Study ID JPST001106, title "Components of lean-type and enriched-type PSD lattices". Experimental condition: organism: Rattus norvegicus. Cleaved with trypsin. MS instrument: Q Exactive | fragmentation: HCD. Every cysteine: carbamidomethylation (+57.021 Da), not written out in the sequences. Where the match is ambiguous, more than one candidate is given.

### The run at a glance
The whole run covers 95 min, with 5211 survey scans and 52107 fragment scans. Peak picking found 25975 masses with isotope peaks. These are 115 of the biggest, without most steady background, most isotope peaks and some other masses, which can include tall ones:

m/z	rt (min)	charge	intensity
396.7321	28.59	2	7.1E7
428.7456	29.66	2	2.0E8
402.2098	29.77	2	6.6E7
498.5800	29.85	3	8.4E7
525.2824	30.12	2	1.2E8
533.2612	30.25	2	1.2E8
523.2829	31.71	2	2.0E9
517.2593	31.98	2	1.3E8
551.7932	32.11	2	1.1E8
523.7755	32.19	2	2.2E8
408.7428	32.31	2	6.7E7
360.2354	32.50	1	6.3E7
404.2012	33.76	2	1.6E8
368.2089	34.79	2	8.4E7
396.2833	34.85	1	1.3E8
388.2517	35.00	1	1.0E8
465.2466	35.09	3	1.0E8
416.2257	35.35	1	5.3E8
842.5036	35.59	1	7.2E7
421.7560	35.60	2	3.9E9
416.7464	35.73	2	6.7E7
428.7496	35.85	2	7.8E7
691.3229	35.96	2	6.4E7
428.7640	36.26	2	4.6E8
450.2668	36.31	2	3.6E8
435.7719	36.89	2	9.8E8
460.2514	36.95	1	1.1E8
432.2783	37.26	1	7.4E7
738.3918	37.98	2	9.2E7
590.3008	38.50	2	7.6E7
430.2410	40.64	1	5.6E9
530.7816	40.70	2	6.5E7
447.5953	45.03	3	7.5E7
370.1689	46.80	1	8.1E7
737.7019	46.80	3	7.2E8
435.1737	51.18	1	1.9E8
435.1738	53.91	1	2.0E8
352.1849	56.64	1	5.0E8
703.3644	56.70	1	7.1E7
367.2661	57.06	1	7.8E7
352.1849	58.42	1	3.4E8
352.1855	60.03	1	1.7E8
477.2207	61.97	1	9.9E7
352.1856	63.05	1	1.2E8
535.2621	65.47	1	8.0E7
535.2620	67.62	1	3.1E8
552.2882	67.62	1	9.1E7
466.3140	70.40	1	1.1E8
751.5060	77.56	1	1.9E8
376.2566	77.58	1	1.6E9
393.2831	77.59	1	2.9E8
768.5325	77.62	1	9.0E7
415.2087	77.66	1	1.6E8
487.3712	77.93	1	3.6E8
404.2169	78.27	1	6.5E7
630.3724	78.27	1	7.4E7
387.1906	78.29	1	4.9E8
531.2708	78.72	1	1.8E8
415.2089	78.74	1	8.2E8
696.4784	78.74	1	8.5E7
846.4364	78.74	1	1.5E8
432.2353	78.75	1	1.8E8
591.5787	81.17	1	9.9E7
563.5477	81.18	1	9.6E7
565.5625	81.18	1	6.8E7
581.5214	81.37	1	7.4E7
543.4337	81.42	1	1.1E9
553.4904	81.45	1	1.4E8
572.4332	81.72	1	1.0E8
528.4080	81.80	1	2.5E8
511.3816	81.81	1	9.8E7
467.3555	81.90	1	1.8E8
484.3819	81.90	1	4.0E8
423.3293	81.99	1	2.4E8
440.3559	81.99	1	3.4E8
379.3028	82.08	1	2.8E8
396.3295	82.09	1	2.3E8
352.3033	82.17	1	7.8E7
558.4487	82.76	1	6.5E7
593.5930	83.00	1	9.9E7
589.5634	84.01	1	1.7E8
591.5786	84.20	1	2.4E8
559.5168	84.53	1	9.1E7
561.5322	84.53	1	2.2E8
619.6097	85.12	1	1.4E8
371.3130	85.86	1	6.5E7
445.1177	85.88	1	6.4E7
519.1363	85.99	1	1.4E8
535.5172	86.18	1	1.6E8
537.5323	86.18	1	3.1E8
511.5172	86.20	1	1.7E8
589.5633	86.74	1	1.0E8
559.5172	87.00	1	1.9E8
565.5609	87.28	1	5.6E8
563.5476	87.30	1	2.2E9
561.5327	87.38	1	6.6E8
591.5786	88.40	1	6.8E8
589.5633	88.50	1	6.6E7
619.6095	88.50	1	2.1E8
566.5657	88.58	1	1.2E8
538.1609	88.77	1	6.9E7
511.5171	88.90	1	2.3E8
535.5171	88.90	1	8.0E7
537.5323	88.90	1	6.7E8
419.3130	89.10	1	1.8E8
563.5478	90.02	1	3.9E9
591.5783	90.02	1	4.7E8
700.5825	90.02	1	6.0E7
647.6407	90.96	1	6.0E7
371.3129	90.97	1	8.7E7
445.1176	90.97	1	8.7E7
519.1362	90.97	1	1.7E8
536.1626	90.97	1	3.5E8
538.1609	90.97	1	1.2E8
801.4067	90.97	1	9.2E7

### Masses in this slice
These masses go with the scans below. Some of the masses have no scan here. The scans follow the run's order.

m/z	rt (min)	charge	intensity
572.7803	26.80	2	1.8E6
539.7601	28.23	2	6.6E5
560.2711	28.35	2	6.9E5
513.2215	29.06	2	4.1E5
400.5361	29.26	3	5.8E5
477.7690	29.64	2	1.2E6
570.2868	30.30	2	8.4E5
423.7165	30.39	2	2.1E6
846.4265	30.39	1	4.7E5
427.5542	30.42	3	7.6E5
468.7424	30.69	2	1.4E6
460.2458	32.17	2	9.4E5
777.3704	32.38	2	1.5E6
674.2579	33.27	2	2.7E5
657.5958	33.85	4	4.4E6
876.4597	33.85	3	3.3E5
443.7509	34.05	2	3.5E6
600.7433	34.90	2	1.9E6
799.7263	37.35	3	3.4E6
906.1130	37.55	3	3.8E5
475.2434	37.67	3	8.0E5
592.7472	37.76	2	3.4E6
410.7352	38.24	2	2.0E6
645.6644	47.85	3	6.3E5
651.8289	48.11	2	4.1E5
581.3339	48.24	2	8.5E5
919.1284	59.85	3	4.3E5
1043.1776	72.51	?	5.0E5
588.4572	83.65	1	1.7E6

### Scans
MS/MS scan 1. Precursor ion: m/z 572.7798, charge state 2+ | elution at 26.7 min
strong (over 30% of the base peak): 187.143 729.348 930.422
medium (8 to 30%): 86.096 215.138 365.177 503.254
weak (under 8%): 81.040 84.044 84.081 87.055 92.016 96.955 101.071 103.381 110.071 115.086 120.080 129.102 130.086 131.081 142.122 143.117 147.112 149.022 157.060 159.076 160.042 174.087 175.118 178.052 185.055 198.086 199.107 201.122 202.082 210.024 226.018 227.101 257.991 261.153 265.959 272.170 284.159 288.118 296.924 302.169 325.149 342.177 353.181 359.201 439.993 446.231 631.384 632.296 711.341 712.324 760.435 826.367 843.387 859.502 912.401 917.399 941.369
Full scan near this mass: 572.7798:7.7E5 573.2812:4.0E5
ID: TISNPEGSPSR (prob. 99%)
Ion assignments:
* 84.044 = imm E-H2O
* 86.096 = imm L/I
* 87.055 = imm N
* 174.087 = int SN-CO
* 175.118 = y_1
* 187.143 = a_2
* 199.107 = int PE-CO
* 201.122 = int IS
* 202.082 = int SN
* 215.138 = b_2
* 227.101 = int PE
* 284.159 = b_3-H2O
* 302.169 = b_3
* 342.177 = y_3-NH3
* 359.201 = y_3
* 365.177 = y_7++
* 446.231 = y_4
* 503.254 = y_5
* 632.296 = y_6
* 711.341 = y_7-H2O
* 712.324 = y_7-NH3
* 729.348 = y_7
* 826.367 = y_8-NH3
* 843.387 = y_8
* 930.422 = y_9

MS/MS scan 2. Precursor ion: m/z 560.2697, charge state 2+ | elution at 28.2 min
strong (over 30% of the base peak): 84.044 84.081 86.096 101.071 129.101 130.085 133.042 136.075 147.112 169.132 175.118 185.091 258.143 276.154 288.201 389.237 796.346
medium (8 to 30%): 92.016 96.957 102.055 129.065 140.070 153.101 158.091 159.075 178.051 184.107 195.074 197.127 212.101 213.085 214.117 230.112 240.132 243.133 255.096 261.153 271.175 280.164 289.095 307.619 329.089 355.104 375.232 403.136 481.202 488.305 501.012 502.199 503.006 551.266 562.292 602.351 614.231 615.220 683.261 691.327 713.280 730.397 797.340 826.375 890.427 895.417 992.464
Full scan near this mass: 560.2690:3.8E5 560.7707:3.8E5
ID: QTCQNVLEK (prob. 90%)
Ion assignments:
* 84.044 = imm E-H2O
* 84.081 = imm K-NH3
* 86.096 = imm L/I
* 101.071 = a_1
* 102.055 = imm E
* 129.101 = y_1-H2O
* 130.085 = y_1-NH3
* 133.042 = imm C(cam)
* 147.112 = y_1
* 212.101 = b_2-H2O
* 213.085 = b_2-NH3
* 230.112 = b_2
* 258.143 = y_2-H2O
* 276.154 = y_2
* 389.237 = y_3
* 403.136 = int CQN
* 488.305 = y_4
* 551.266 = prec-H2O++
* 602.351 = y_5
* 614.231 = b_5-H2O
* 615.220 = b_5-NH3
* 826.375 = b_7-H2O
* 890.427 = y_7

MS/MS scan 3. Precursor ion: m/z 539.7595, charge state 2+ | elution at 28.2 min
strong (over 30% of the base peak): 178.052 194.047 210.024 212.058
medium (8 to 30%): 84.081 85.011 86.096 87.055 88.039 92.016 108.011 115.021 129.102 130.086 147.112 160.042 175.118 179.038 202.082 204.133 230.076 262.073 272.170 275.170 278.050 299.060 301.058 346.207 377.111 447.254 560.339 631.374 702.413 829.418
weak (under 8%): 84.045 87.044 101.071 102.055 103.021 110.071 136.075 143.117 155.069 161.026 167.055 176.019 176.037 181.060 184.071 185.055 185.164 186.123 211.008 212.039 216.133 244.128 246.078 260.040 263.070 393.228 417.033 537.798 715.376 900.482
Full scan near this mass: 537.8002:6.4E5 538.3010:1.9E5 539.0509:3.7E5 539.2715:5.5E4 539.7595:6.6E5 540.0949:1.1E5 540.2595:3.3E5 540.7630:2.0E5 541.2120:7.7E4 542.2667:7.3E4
ID: NDM(ox)AALTAAGK (prob. 99%)
Ion assignments:
* 84.081 = imm K-NH3
* 86.096 = imm L/I
* 87.055 = a_1
* 88.039 = imm D
* 129.102 = y_1-H2O
* 130.086 = y_1-NH3
* 147.112 = y_1
* 186.123 = y_2-H2O
* 202.082 = a_2
* 204.133 = y_2
* 230.076 = b_2
* 244.128 = int TAA
* 275.170 = y_3
* 346.207 = y_4
* 377.111 = b_3
* 447.254 = y_5
* 560.339 = y_6
* 631.374 = y_7
* 702.413 = y_8

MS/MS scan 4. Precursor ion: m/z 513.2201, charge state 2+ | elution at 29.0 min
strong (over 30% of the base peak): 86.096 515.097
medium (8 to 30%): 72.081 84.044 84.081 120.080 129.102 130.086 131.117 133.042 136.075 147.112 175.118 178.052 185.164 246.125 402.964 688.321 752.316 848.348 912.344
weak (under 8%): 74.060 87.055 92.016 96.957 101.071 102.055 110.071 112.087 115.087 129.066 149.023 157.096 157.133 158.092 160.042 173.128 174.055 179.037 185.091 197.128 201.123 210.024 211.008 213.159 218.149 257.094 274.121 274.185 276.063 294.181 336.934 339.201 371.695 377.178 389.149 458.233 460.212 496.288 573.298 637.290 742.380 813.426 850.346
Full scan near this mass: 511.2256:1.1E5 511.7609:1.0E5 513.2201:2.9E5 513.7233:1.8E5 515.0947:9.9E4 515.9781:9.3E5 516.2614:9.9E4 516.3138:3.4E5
ID: ICDLM(ox)SDR (prob. 99%)
Ion assignments:
* 86.096 = imm L/I
* 112.087 = imm R-NH3
* 133.042 = imm C(cam)
* 158.092 = y_1-NH3
* 175.118 = y_1
* 246.125 = a_2
* 274.121 = b_2
* 377.178 = y_3
* 389.149 = b_3
* 460.212 = y_4-CH4SO
* 573.298 = y_5-CH4SO
* 637.290 = y_5
* 688.321 = y_6-CH4SO
* 752.316 = y_6
* 848.348 = y_7-CH4SO
* 912.344 = y_7

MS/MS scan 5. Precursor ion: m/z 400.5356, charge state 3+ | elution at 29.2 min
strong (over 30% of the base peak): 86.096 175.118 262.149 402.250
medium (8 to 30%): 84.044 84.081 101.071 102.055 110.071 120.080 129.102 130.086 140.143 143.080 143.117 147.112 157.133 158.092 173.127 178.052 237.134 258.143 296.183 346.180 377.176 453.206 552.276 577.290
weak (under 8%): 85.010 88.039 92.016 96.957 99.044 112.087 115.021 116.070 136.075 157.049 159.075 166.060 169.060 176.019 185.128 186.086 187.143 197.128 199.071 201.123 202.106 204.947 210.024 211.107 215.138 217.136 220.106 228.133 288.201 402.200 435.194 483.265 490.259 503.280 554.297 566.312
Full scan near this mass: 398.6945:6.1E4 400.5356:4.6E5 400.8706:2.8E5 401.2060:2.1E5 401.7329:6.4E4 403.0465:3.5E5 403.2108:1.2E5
ID: VHSEVASLDSR (prob. 99%)
Ion assignments:
* 84.044 = imm E-H2O
* 86.096 = imm L/I
* 88.039 = imm D
* 102.055 = imm E
* 110.071 = imm H
* 112.087 = imm R-NH3
* 158.092 = y_1-NH3
* 159.075 = int AS
* 173.127 = int SL-CO
* 175.118 = y_1
* 201.123 = int SL
* 237.134 = b_2
* 258.143 = int VAS
* 262.149 = y_2
* 377.176 = y_3
* 435.194 = b_4-H2O
* 453.206 = b_4
* 490.259 = y_4
* 552.276 = b_5
* 577.290 = y_5

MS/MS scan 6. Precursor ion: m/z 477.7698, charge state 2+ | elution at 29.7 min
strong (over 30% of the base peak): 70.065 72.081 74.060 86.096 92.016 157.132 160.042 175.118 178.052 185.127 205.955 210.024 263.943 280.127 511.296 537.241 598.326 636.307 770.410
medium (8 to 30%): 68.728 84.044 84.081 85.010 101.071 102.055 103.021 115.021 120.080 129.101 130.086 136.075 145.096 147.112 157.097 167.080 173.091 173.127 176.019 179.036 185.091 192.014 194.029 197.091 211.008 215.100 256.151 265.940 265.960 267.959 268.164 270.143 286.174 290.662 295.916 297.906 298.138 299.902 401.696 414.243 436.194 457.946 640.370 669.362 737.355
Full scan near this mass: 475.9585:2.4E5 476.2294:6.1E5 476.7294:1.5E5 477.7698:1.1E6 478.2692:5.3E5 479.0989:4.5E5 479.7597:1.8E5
ID: ALTASPPAAR (prob. 99%)
Ion assignments:
* 70.065 = imm P
* 74.060 = imm T
* 86.096 = imm L/I
* 157.132 = a_2
* 175.118 = y_1
* 185.127 = b_2
* 256.151 = y_5++
* 268.164 = b_3-H2O
* 286.174 = b_3
* 290.662 = y_6-H2O++
* 414.243 = y_4
* 511.296 = y_5
* 598.326 = y_6
* 669.362 = y_7
* 770.410 = y_8

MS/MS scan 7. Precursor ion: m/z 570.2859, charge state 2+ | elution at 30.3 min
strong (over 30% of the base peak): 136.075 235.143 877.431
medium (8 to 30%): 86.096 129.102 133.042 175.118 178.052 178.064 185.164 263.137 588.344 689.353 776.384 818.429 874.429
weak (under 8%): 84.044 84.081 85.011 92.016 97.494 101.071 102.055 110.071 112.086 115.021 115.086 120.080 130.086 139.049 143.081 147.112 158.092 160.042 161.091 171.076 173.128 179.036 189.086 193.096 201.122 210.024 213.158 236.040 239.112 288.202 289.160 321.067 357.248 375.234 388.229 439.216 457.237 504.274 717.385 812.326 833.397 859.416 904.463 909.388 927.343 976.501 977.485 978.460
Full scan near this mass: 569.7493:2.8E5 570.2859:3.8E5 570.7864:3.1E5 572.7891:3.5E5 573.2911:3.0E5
ID: YVTSGQESLR (prob. 99%)
Ion assignments:
* 84.044 = imm E-H2O
* 86.096 = imm L/I
* 101.071 = imm Q
* 102.055 = imm E
* 112.086 = imm R-NH3
* 136.075 = imm Y
* 158.092 = y_1-NH3
* 161.091 = int TS-CO
* 171.076 = int TS-H2O
* 173.128 = int VT-CO
* 175.118 = y_1
* 189.086 = int TS
* 201.122 = int VT
* 235.143 = a_2
* 263.137 = b_2
* 288.202 = y_2
* 375.234 = y_3
* 439.216 = y_8++
* 504.274 = y_4
* 689.353 = y_6
* 776.384 = y_7
* 859.416 = y_8-H2O
* 877.431 = y_8
* 976.501 = y_9

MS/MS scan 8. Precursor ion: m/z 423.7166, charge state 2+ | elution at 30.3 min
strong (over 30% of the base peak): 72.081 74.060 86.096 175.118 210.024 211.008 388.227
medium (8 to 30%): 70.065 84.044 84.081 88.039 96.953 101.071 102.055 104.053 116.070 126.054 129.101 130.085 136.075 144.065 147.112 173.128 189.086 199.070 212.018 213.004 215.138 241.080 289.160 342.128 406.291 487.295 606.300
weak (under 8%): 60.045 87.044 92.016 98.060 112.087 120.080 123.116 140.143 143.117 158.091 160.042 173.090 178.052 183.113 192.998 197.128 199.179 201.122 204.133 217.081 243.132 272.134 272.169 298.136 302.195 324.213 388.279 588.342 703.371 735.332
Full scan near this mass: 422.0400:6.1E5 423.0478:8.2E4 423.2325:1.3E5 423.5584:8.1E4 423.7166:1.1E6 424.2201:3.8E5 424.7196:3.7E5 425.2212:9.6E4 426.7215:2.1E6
ID: (ac)-TDTVVNR (prob. 99%)
Ion assignments:
* 72.081 = imm V
* 74.060 = imm T
* 88.039 = imm D
* 112.087 = imm R-NH3
* 116.070 = a_1
* 144.065 = b_1
* 158.091 = y_1-NH3
* 175.118 = y_1
* 241.080 = b_2-H2O
* 272.134 = y_2-NH3
* 289.160 = y_2
* 342.128 = b_3-H2O
* 388.227 = y_3
* 487.295 = y_4
* 588.342 = y_5
* 703.371 = y_6

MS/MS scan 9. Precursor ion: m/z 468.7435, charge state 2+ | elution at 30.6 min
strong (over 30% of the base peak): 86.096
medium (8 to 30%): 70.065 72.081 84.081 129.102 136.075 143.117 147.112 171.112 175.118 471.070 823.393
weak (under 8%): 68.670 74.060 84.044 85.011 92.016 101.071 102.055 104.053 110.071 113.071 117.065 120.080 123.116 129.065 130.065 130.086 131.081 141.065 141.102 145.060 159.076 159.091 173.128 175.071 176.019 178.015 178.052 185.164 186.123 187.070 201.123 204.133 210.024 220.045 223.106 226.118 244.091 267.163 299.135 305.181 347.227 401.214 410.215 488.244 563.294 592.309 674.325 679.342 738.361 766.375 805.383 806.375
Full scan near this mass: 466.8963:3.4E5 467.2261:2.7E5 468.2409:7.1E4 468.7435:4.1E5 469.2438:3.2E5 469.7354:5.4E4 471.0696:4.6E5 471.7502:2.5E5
ID: LGSSMNSIK (prob. 99%)
Ion assignments:
* 84.081 = imm K-NH3
* 86.096 = imm L/I
* 104.053 = imm M
* 117.065 = int GS-CO
* 129.102 = y_1-H2O
* 130.086 = y_1-NH3
* 143.117 = a_2
* 145.060 = int GS
* 147.112 = y_1
* 171.112 = b_2
* 173.128 = int SI-CO
* 175.071 = int SS
* 201.123 = int SI
* 347.227 = y_3
* 592.309 = y_5
* 679.342 = y_6
* 766.375 = y_7
* 805.383 = y_8-H2O
* 823.393 = y_8

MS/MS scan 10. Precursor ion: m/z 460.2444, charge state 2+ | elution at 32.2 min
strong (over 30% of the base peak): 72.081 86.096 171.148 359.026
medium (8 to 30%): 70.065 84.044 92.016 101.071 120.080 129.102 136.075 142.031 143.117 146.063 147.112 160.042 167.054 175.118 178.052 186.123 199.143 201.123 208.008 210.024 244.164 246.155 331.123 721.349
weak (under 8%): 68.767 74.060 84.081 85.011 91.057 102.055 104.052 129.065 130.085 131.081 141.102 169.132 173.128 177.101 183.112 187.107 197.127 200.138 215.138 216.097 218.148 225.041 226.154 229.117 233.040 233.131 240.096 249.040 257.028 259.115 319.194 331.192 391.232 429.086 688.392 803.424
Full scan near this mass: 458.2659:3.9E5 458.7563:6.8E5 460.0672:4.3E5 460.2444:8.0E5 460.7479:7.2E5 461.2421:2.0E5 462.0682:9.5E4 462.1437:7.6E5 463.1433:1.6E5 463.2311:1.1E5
ID: VVSQDFPK (prob. 95%)
Ion assignments:
* 70.065 = imm P
* 72.081 = imm V
* 84.044 = imm Q-NH3
* 84.081 = imm K-NH3
* 101.071 = imm Q
* 120.080 = imm F
* 129.102 = y_1-H2O
* 130.085 = y_1-NH3
* 147.112 = y_1
* 171.148 = a_2
* 199.143 = b_2
* 226.154 = y_2-H2O
* 244.164 = y_2
* 331.123 = int SQD
* 391.232 = y_3
* 721.349 = y_6

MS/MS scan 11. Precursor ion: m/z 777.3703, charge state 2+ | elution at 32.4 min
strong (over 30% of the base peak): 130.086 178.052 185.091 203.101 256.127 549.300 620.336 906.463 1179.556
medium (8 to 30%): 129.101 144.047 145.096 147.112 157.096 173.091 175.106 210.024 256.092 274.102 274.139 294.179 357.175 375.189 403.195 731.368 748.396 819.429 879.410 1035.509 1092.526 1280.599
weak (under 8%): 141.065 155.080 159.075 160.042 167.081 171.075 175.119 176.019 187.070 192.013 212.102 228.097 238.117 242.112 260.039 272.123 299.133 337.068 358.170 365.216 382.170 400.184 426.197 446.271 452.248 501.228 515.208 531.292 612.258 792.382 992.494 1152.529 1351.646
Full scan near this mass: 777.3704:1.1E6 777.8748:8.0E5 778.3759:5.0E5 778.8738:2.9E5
ID: TTATSGESAQAPSAFK (prob. 99%)
Ion assignments:
* 129.101 = y_1-H2O
* 130.086 = y_1-NH3
* 141.065 = int SA-H2O
* 145.096 = int TA-CO
* 147.112 = y_1
* 155.080 = int TA-H2O
* 159.075 = int SA
* 173.091 = int TA
* 175.106 = a_2
* 185.091 = b_2-H2O
* 187.070 = int GE
* 203.101 = b_2
* 256.092 = int SGE-H2O
* 256.127 = b_3-H2O
* 274.102 = int SGE
* 274.139 = b_3
* 294.179 = y_2
* 357.175 = b_4-H2O
* 358.170 = int SAQA
* 365.216 = y_3
* 375.189 = b_4
* 403.195 = int PSAF
* 452.248 = y_4
* 501.228 = b_6-H2O
* 531.292 = y_5-H2O
* 549.300 = y_5
* 620.336 = y_6
* 731.368 = y_7-NH3
* 748.396 = y_7
* 819.429 = y_8
* 906.463 = y_9
* 1035.509 = y_10
* 1092.526 = y_11
* 1179.556 = y_12
* 1280.599 = y_13
* 1351.646 = y_14

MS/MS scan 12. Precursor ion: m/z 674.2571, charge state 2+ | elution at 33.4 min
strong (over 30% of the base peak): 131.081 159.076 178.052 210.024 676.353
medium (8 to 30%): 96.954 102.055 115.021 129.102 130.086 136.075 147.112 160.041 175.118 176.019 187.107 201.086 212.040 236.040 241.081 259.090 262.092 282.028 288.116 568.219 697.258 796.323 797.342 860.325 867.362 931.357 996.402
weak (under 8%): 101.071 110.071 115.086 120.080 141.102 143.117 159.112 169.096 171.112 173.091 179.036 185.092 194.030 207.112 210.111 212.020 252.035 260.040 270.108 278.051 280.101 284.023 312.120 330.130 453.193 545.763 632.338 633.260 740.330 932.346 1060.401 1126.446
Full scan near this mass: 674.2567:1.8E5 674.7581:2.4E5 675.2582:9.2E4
ID: SAEEAYEDM(ox)MR (prob. 55%); else SAEEAYEDMM(ox)R (prob. 45%)
Ion assignments (first sequence):
* 102.055 = imm E
* 131.081 = a_2
* 136.075 = imm Y
* 159.076 = b_2
* 175.118 = y_1
* 270.108 = b_3-H2O
* 288.116 = b_3
* 312.120 = int AEE-H2O
* 330.130 = int AEE
* 453.193 = y_3
* 568.219 = y_4
* 633.260 = y_5-CH4SO
* 697.258 = y_5
* 796.323 = y_6-CH4SO
* 860.325 = y_6
* 867.362 = y_7-CH4SO
* 931.357 = y_7
* 996.402 = y_8-CH4SO
* 1060.401 = y_8

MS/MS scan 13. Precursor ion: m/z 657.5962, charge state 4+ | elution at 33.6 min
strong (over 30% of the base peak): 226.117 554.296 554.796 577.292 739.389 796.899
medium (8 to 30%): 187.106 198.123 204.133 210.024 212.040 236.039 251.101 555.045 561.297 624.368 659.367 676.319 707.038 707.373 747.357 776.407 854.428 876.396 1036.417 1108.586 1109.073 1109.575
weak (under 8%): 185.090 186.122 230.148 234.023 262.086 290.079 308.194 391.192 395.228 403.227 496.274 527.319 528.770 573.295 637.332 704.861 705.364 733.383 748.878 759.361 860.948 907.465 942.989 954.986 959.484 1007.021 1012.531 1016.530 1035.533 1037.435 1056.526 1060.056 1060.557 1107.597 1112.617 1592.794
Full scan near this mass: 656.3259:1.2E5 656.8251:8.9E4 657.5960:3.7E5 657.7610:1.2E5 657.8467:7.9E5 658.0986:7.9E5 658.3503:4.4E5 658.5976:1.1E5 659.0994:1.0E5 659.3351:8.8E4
ID: VSPQPPLSTKPSTAEPRPPAGEAQGK (prob. 90%)
Ion assignments:
* 186.122 = y_2-H2O
* 187.106 = b_2
* 204.133 = y_2
* 226.117 = int PAG
* 308.194 = int PPL
* 395.228 = int PPLS
* 403.227 = y_4
* 496.274 = int PPLST
* 527.319 = int PLSTK
* 554.296 = y_11++
* 554.796 = y_11++ isotope
* 624.368 = int PPLSTK
* 704.861 = y_14++
* 705.364 = y_14++ isotope
* 707.038 = y_21+++
* 707.373 = y_21+++ isotope
* 739.389 = y_22+++
* 796.899 = y_16++
* 854.428 = y_9
* 860.948 = y_17++
* 954.986 = y_19++
* 1060.056 = y_21++
* 1060.557 = y_21++ isotope
* 1108.586 = y_22++
* 1592.794 = y_16

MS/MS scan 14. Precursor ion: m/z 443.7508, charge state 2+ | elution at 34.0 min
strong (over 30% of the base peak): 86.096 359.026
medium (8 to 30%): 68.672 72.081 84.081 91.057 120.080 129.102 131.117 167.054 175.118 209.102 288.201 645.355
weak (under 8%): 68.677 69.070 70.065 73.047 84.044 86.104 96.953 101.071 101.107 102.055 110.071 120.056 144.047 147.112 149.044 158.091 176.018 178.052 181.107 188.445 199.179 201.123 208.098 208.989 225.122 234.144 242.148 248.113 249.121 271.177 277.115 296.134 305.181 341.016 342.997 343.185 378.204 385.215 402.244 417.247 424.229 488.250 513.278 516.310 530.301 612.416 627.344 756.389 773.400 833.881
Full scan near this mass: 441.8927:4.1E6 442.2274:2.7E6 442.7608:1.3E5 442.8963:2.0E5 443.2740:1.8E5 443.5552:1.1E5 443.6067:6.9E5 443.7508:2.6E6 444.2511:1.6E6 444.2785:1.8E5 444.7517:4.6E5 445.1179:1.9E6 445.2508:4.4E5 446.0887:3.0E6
ID: LQEVEIR (prob. 99%)
Ion assignments:
* 72.081 = imm V
* 84.044 = imm E-H2O
* 86.096 = imm L/I
* 101.071 = imm Q
* 102.055 = imm E
* 158.091 = y_1-NH3
* 175.118 = y_1
* 225.122 = b_2-NH3
* 242.148 = b_2
* 271.177 = y_2-NH3
* 288.201 = y_2
* 378.204 = y_6-H2O++
* 417.247 = y_3
* 516.310 = y_4
* 627.344 = y_5-H2O
* 645.355 = y_5
* 756.389 = y_6-NH3
* 773.400 = y_6

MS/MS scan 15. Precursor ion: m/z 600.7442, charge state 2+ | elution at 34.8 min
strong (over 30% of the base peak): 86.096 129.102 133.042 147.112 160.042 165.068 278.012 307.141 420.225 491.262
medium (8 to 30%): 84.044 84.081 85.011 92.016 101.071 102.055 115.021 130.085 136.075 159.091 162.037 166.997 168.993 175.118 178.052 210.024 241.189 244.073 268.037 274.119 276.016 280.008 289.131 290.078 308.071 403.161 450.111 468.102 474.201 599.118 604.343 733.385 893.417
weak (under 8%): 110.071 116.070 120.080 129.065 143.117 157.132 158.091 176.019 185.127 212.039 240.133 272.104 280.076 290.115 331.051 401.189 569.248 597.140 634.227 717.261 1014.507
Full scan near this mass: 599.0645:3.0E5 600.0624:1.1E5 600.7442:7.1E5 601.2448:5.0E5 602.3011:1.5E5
ID: M(ox)CCELALCK (prob. 99%)
Ion assignments:
* 84.044 = imm E-H2O
* 84.081 = imm K-NH3
* 86.096 = imm L/I
* 102.055 = imm E
* 129.102 = y_1-H2O
* 130.085 = y_1-NH3
* 133.042 = imm C(cam)
* 147.112 = y_1
* 244.073 = b_2-CH4SO
* 280.076 = a_2
* 289.131 = y_2-H2O
* 290.115 = y_2-NH3
* 307.141 = y_2
* 308.071 = b_2
* 403.161 = int CEL
* 420.225 = y_3
* 450.111 = int CCE
* 468.102 = b_3
* 474.201 = int CELA
* 491.262 = y_4
* 597.140 = b_4
* 604.343 = y_5
* 717.261 = b_6-CH4SO
* 733.385 = y_6
* 893.417 = y_7

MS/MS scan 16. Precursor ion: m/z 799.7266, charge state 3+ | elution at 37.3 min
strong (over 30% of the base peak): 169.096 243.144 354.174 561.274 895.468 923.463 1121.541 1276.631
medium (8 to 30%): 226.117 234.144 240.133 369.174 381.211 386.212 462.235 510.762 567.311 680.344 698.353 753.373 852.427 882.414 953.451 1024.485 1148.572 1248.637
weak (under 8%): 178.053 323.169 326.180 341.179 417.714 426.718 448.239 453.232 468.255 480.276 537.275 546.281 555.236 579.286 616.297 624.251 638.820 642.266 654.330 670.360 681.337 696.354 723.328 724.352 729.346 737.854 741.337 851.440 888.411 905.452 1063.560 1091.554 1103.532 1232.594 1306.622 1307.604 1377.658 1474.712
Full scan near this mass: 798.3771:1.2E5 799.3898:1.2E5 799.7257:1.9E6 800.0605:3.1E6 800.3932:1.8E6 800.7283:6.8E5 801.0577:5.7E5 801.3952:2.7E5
ID: TGARPGGTPGAPAGQPAAEGESVFSK (prob. 99%)
Ion assignments:
* 169.096 = int AP
* 226.117 = int QP
* 234.144 = y_2
* 240.133 = int APA
* 323.169 = int PGAP
* 354.174 = int PAGQ
* 369.174 = int PAAE
* 381.211 = y_3
* 386.212 = b_4
* 417.714 = b_10-H2O++
* 426.718 = b_10++
* 453.232 = b_11-H2O++
* 462.235 = b_11++
* 480.276 = y_4
* 510.762 = b_12++
* 537.275 = b_13-H2O++
* 546.281 = b_13++
* 555.236 = int PAAEGE
* 561.274 = y_11++
* 567.311 = y_5
* 616.297 = y_12-H2O++
* 638.820 = b_15++
* 670.360 = a_8
* 680.344 = b_8-H2O
* 696.354 = y_6
* 698.353 = b_8
* 729.346 = y_15-NH3++
* 737.854 = y_15++
* 753.373 = y_7
* 852.427 = b_10
* 882.414 = y_8
* 895.468 = a_11
* 905.452 = b_11-H2O
* 923.463 = b_11
* 953.451 = y_9
* 1024.485 = y_10
* 1063.560 = a_13
* 1091.554 = b_13
* 1103.532 = y_11-H2O
* 1121.541 = y_11
* 1148.572 = b_14
* 1248.637 = a_15
* 1276.631 = b_15
* 1306.622 = y_13
* 1377.658 = y_14
* 1474.712 = y_15

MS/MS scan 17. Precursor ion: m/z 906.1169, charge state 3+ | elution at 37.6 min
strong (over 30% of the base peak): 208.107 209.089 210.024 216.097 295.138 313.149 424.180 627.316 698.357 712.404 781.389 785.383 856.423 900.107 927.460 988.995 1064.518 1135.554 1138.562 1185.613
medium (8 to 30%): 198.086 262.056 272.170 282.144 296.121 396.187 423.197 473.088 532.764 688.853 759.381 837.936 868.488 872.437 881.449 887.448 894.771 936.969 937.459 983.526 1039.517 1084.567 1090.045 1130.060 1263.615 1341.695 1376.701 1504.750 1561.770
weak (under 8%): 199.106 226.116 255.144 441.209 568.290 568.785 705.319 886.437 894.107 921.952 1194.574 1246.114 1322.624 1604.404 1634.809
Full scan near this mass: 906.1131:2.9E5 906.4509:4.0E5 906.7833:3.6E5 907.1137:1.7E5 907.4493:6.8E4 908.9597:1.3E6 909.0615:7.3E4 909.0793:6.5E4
ID: QPSQPTTSQSLGQLQAHAASAPGSNPR (prob. 99%)
Ion assignments:
* 198.086 = int SQ-H2O
* 199.106 = int PT
* 208.107 = b_2-H2O
* 209.089 = b_2-NH3
* 216.097 = int SQ
* 226.116 = b_2
* 255.144 = y_2-NH3
* 272.170 = y_2
* 295.138 = b_3-H2O
* 296.121 = b_3-NH3
* 313.149 = b_3
* 423.197 = b_4-H2O
* 424.180 = b_4-NH3
* 441.209 = b_4
* 532.764 = y_11++
* 568.290 = y_12++
* 627.316 = y_6
* 688.853 = y_14++
* 698.357 = y_7
* 781.389 = y_16++
* 785.383 = y_8
* 837.936 = y_17++
* 856.423 = y_9
* 872.437 = y_18-H2O++
* 881.449 = y_18++
* 886.437 = b_17-H2O++
* 900.107 = prec-H2O+++
* 921.952 = b_18-H2O++
* 927.460 = y_10
* 936.969 = y_19-NH3++
* 988.995 = y_20++
* 1039.517 = y_21++
* 1064.518 = y_11
* 1090.045 = y_22++
* 1130.060 = y_23-NH3++
* 1135.554 = y_12
* 1138.562 = y_23++
* 1194.574 = b_12-H2O
* 1246.114 = y_25++
* 1263.615 = y_13
* 1322.624 = b_13-H2O
* 1376.701 = y_14
* 1504.750 = y_15
* 1561.770 = y_16
* 1634.809 = b_16-H2O

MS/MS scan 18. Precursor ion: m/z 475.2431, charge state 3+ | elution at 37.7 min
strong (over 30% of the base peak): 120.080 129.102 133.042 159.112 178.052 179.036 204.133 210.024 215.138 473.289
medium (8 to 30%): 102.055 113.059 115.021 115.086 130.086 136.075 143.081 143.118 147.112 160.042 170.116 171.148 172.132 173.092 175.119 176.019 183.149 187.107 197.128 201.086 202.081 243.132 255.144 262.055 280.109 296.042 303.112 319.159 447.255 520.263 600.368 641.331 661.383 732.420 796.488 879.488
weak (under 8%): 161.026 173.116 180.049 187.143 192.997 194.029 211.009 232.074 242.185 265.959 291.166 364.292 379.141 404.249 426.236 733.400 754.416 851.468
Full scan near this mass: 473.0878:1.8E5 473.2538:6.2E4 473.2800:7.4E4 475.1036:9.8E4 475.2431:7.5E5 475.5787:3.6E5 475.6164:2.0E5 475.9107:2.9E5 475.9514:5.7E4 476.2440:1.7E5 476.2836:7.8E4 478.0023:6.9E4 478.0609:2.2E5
ID: IEAACFATIKDGK (prob. 99%)
Ion assignments:
* 102.055 = imm E
* 120.080 = imm F
* 129.102 = y_1-H2O
* 130.086 = y_1-NH3
* 133.042 = imm C(cam)
* 147.112 = y_1
* 187.107 = y_2-NH3
* 204.133 = y_2
* 215.138 = a_2
* 243.132 = b_2
* 303.112 = int AAC
* 319.159 = y_3
* 379.141 = int ACF
* 447.255 = y_4
* 520.263 = y_9++
* 661.383 = y_6
* 732.420 = y_7
* 879.488 = y_8
Looks chimeric with: SVSNLKPVPVIGSK/3 at m/z 475.62, with y_3 291.166, y_4 404.249, y_6 600.368, y_8 796.488

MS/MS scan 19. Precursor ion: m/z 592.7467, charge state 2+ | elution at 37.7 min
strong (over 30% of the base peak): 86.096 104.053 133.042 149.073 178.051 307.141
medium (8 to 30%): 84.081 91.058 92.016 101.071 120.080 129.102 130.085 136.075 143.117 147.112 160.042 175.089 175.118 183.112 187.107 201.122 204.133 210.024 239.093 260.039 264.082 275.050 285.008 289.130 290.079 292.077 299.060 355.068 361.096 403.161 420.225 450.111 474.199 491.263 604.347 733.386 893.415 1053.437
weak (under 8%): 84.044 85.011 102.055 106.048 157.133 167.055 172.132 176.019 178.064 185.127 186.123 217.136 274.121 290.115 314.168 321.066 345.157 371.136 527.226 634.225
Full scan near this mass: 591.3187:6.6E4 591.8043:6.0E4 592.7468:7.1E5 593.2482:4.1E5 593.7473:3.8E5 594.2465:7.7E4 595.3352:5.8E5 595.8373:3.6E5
Relative to scan 15, this peptide measures about 15.99 Da lighter. The peaks in common include scan 15's y_1, y_2, y_3, y_4, y_5, y_6 and y_7. Moved by the same mass: scan 15's b_2 to 292.077.
ID: MCCELALCK (prob. 99%)
Ion assignments:
* 84.044 = imm E-H2O
* 84.081 = imm K-NH3
* 86.096 = imm L/I
* 102.055 = imm E
* 104.053 = imm M
* 129.102 = y_1-H2O
* 130.085 = y_1-NH3
* 133.042 = imm C(cam)
* 147.112 = y_1
* 264.082 = a_2
* 289.130 = y_2-H2O
* 290.115 = y_2-NH3
* 292.077 = b_2
* 307.141 = y_2
* 314.168 = int ELA
* 345.157 = int ALC
* 403.161 = int CEL
* 420.225 = y_3
* 450.111 = int CCE
* 474.199 = int CELA
* 491.263 = y_4
* 527.226 = y_8++
* 604.347 = y_5
* 733.386 = y_6
* 893.415 = y_7
* 1053.437 = y_8

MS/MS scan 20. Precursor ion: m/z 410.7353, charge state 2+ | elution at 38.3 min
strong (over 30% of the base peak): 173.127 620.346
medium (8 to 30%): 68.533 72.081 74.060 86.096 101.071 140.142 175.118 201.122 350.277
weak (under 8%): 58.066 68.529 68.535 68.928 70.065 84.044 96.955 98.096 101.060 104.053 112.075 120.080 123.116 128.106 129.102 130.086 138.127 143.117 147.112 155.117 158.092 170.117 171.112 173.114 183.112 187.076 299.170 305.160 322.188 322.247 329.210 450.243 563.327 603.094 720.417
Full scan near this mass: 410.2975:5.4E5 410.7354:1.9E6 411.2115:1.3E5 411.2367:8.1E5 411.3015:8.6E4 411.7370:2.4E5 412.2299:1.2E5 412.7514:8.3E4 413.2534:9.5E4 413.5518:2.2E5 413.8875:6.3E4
ID: TVGLQFR (prob. 98%)
Ion assignments:
* 72.081 = imm V
* 74.060 = a_1
* 84.044 = imm Q-NH3
* 86.096 = imm L/I
* 101.071 = imm Q
* 120.080 = imm F
* 143.117 = int GL-CO
* 158.092 = y_1-NH3
* 171.112 = int GL
* 173.127 = a_2
* 175.118 = y_1
* 183.112 = b_2-H2O
* 201.122 = b_2
* 299.170 = int GLQ
* 305.160 = y_2-NH3
* 322.188 = y_2
* 450.243 = y_3
* 563.327 = y_4
* 620.346 = y_5

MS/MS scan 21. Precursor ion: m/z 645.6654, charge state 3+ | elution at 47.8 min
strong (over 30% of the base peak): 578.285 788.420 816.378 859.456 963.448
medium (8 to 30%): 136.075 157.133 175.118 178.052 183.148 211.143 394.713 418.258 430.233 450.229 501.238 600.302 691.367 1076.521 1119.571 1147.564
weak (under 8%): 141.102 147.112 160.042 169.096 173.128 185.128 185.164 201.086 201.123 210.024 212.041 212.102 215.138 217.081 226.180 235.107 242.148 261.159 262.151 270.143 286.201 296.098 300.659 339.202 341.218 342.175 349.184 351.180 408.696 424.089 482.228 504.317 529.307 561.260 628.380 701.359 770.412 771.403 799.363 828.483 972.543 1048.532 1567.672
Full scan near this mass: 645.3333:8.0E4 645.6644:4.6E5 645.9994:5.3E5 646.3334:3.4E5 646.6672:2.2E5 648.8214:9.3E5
ID: RSQEVTDFLAPLQTSSR (prob. 99%)
Ion assignments:
* 141.102 = int AP-CO
* 157.133 = int LA-CO
* 169.096 = int AP
* 173.128 = int VT-CO
* 175.118 = y_1
* 183.148 = int PL-CO
* 185.128 = int LA
* 201.123 = int VT
* 211.143 = int PL
* 217.081 = int TD
* 242.148 = int LQ
* 261.159 = int FL
* 262.151 = y_2
* 300.659 = b_5++
* 339.202 = int PLQ
* 342.175 = b_6-H2O++
* 349.184 = y_3
* 351.180 = b_6++
* 394.713 = y_7++
* 408.696 = b_7++
* 430.233 = y_8++
* 450.229 = y_4
* 482.228 = b_8++
* 501.238 = b_4
* 561.260 = y_5-NH3
* 578.285 = y_5
* 600.302 = b_5
* 691.367 = y_6
* 701.359 = b_6
* 770.412 = y_7-H2O
* 771.403 = y_7-NH3
* 788.420 = y_7
* 799.363 = b_7-NH3
* 816.378 = b_7
* 859.456 = y_8
* 963.448 = b_8
* 972.543 = y_9
* 1048.532 = a_9
* 1076.521 = b_9
* 1119.571 = a_10
* 1147.564 = b_10

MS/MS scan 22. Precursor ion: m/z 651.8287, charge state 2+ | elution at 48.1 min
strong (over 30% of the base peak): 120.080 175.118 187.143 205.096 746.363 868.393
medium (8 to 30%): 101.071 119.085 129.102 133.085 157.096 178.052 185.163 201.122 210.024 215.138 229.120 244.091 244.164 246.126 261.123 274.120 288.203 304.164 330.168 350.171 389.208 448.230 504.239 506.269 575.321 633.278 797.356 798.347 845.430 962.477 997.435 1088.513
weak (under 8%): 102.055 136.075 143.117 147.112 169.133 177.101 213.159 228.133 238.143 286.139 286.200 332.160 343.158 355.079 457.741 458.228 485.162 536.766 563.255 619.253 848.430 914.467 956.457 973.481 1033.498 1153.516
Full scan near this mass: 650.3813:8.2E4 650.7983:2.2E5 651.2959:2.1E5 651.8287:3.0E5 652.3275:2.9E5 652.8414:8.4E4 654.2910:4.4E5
ID: TLDQVLEDVDR (prob. 99%)
Ion assignments:
* 101.071 = imm Q
* 102.055 = imm E
* 175.118 = y_1
* 187.143 = a_2
* 215.138 = b_2
* 330.168 = b_3
* 343.158 = int DQV
* 389.208 = y_3
* 458.228 = b_4
* 504.239 = y_4
* 633.278 = y_5
* 746.363 = y_6
* 845.430 = y_7
* 956.457 = y_8-NH3
* 973.481 = y_8
* 1088.513 = y_9

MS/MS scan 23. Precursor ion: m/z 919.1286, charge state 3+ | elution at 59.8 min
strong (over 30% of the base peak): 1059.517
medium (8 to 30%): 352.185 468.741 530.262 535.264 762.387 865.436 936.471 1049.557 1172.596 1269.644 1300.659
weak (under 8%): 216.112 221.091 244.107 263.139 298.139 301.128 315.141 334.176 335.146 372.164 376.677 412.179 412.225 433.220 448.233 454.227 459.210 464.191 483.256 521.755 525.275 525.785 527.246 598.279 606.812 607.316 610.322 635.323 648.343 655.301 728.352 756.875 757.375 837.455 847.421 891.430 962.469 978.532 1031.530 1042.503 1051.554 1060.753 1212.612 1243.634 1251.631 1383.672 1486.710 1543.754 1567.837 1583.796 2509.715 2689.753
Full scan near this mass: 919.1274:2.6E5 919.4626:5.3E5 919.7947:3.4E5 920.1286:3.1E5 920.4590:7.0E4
ID: APSAGVDGPLALYGWGALPAENISLCR (prob. 90%); else PASAGVDGPLALYGWGALPAENISLCR (prob. 10%)
Ion assignments (first sequence):
* 216.112 = int GW-CO
* 221.091 = int YG
* 244.107 = int GW
* 298.139 = int PAE
* 301.128 = int GWG
* 315.141 = int WGA
* 334.176 = int LYG
* 335.146 = y_2
* 372.164 = int GWGA
* 412.179 = int PAEN
* 448.233 = y_3
* 464.191 = int YGWG
* 483.256 = b_6
* 521.755 = y_9-NH3++
* 527.246 = int PSAGVD
* 530.262 = y_9++
* 535.264 = y_4
* 598.279 = b_7
* 648.343 = y_5
* 655.301 = b_8
* 762.387 = y_6
* 847.421 = b_10-H2O
* 865.436 = b_10
* 891.430 = y_7
* 936.471 = b_11
* 962.469 = y_8
* 1031.530 = b_12-H2O
* 1042.503 = y_9-NH3
* 1049.557 = b_12
* 1059.517 = y_9
* 1172.596 = y_10
* 1212.612 = b_13
* 1243.634 = y_11
* 1251.631 = b_14-H2O
* 1269.644 = b_14
* 1300.659 = y_12
* 1543.754 = y_14
* 1583.796 = b_17

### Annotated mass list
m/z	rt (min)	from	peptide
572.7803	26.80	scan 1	TISNPEGSPSR
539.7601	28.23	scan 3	NDM(ox)AALTAAGK
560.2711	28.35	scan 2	QTCQNVLEK
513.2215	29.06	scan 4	ICDLM(ox)SDR
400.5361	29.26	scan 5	VHSEVASLDSR
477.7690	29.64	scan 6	ALTASPPAAR
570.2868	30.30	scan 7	YVTSGQESLR
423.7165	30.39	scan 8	(ac)-TDTVVNR
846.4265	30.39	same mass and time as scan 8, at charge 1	(ac)-TDTVVNR
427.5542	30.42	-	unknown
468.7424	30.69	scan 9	LGSSMNSIK
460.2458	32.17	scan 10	VVSQDFPK
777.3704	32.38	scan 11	TTATSGESAQAPSAFK
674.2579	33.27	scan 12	SAEEAYEDM(ox)MR (site uncertain)
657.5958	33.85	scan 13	VSPQPPLSTKPSTAEPRPPAGEAQGK
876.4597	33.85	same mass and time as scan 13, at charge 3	VSPQPPLSTKPSTAEPRPPAGEAQGK
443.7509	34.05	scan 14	LQEVEIR
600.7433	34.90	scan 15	M(ox)CCELALCK
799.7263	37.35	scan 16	TGARPGGTPGAPAGQPAAEGESVFSK
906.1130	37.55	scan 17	QPSQPTTSQSLGQLQAHAASAPGSNPR
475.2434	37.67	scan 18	IEAACFATIKDGK
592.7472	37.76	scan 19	MCCELALCK
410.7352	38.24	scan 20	TVGLQFR
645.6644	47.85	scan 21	RSQEVTDFLAPLQTSSR
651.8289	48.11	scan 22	TLDQVLEDVDR
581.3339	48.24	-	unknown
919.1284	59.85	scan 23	APSAGVDGPLALYGWGALPAENISLCR
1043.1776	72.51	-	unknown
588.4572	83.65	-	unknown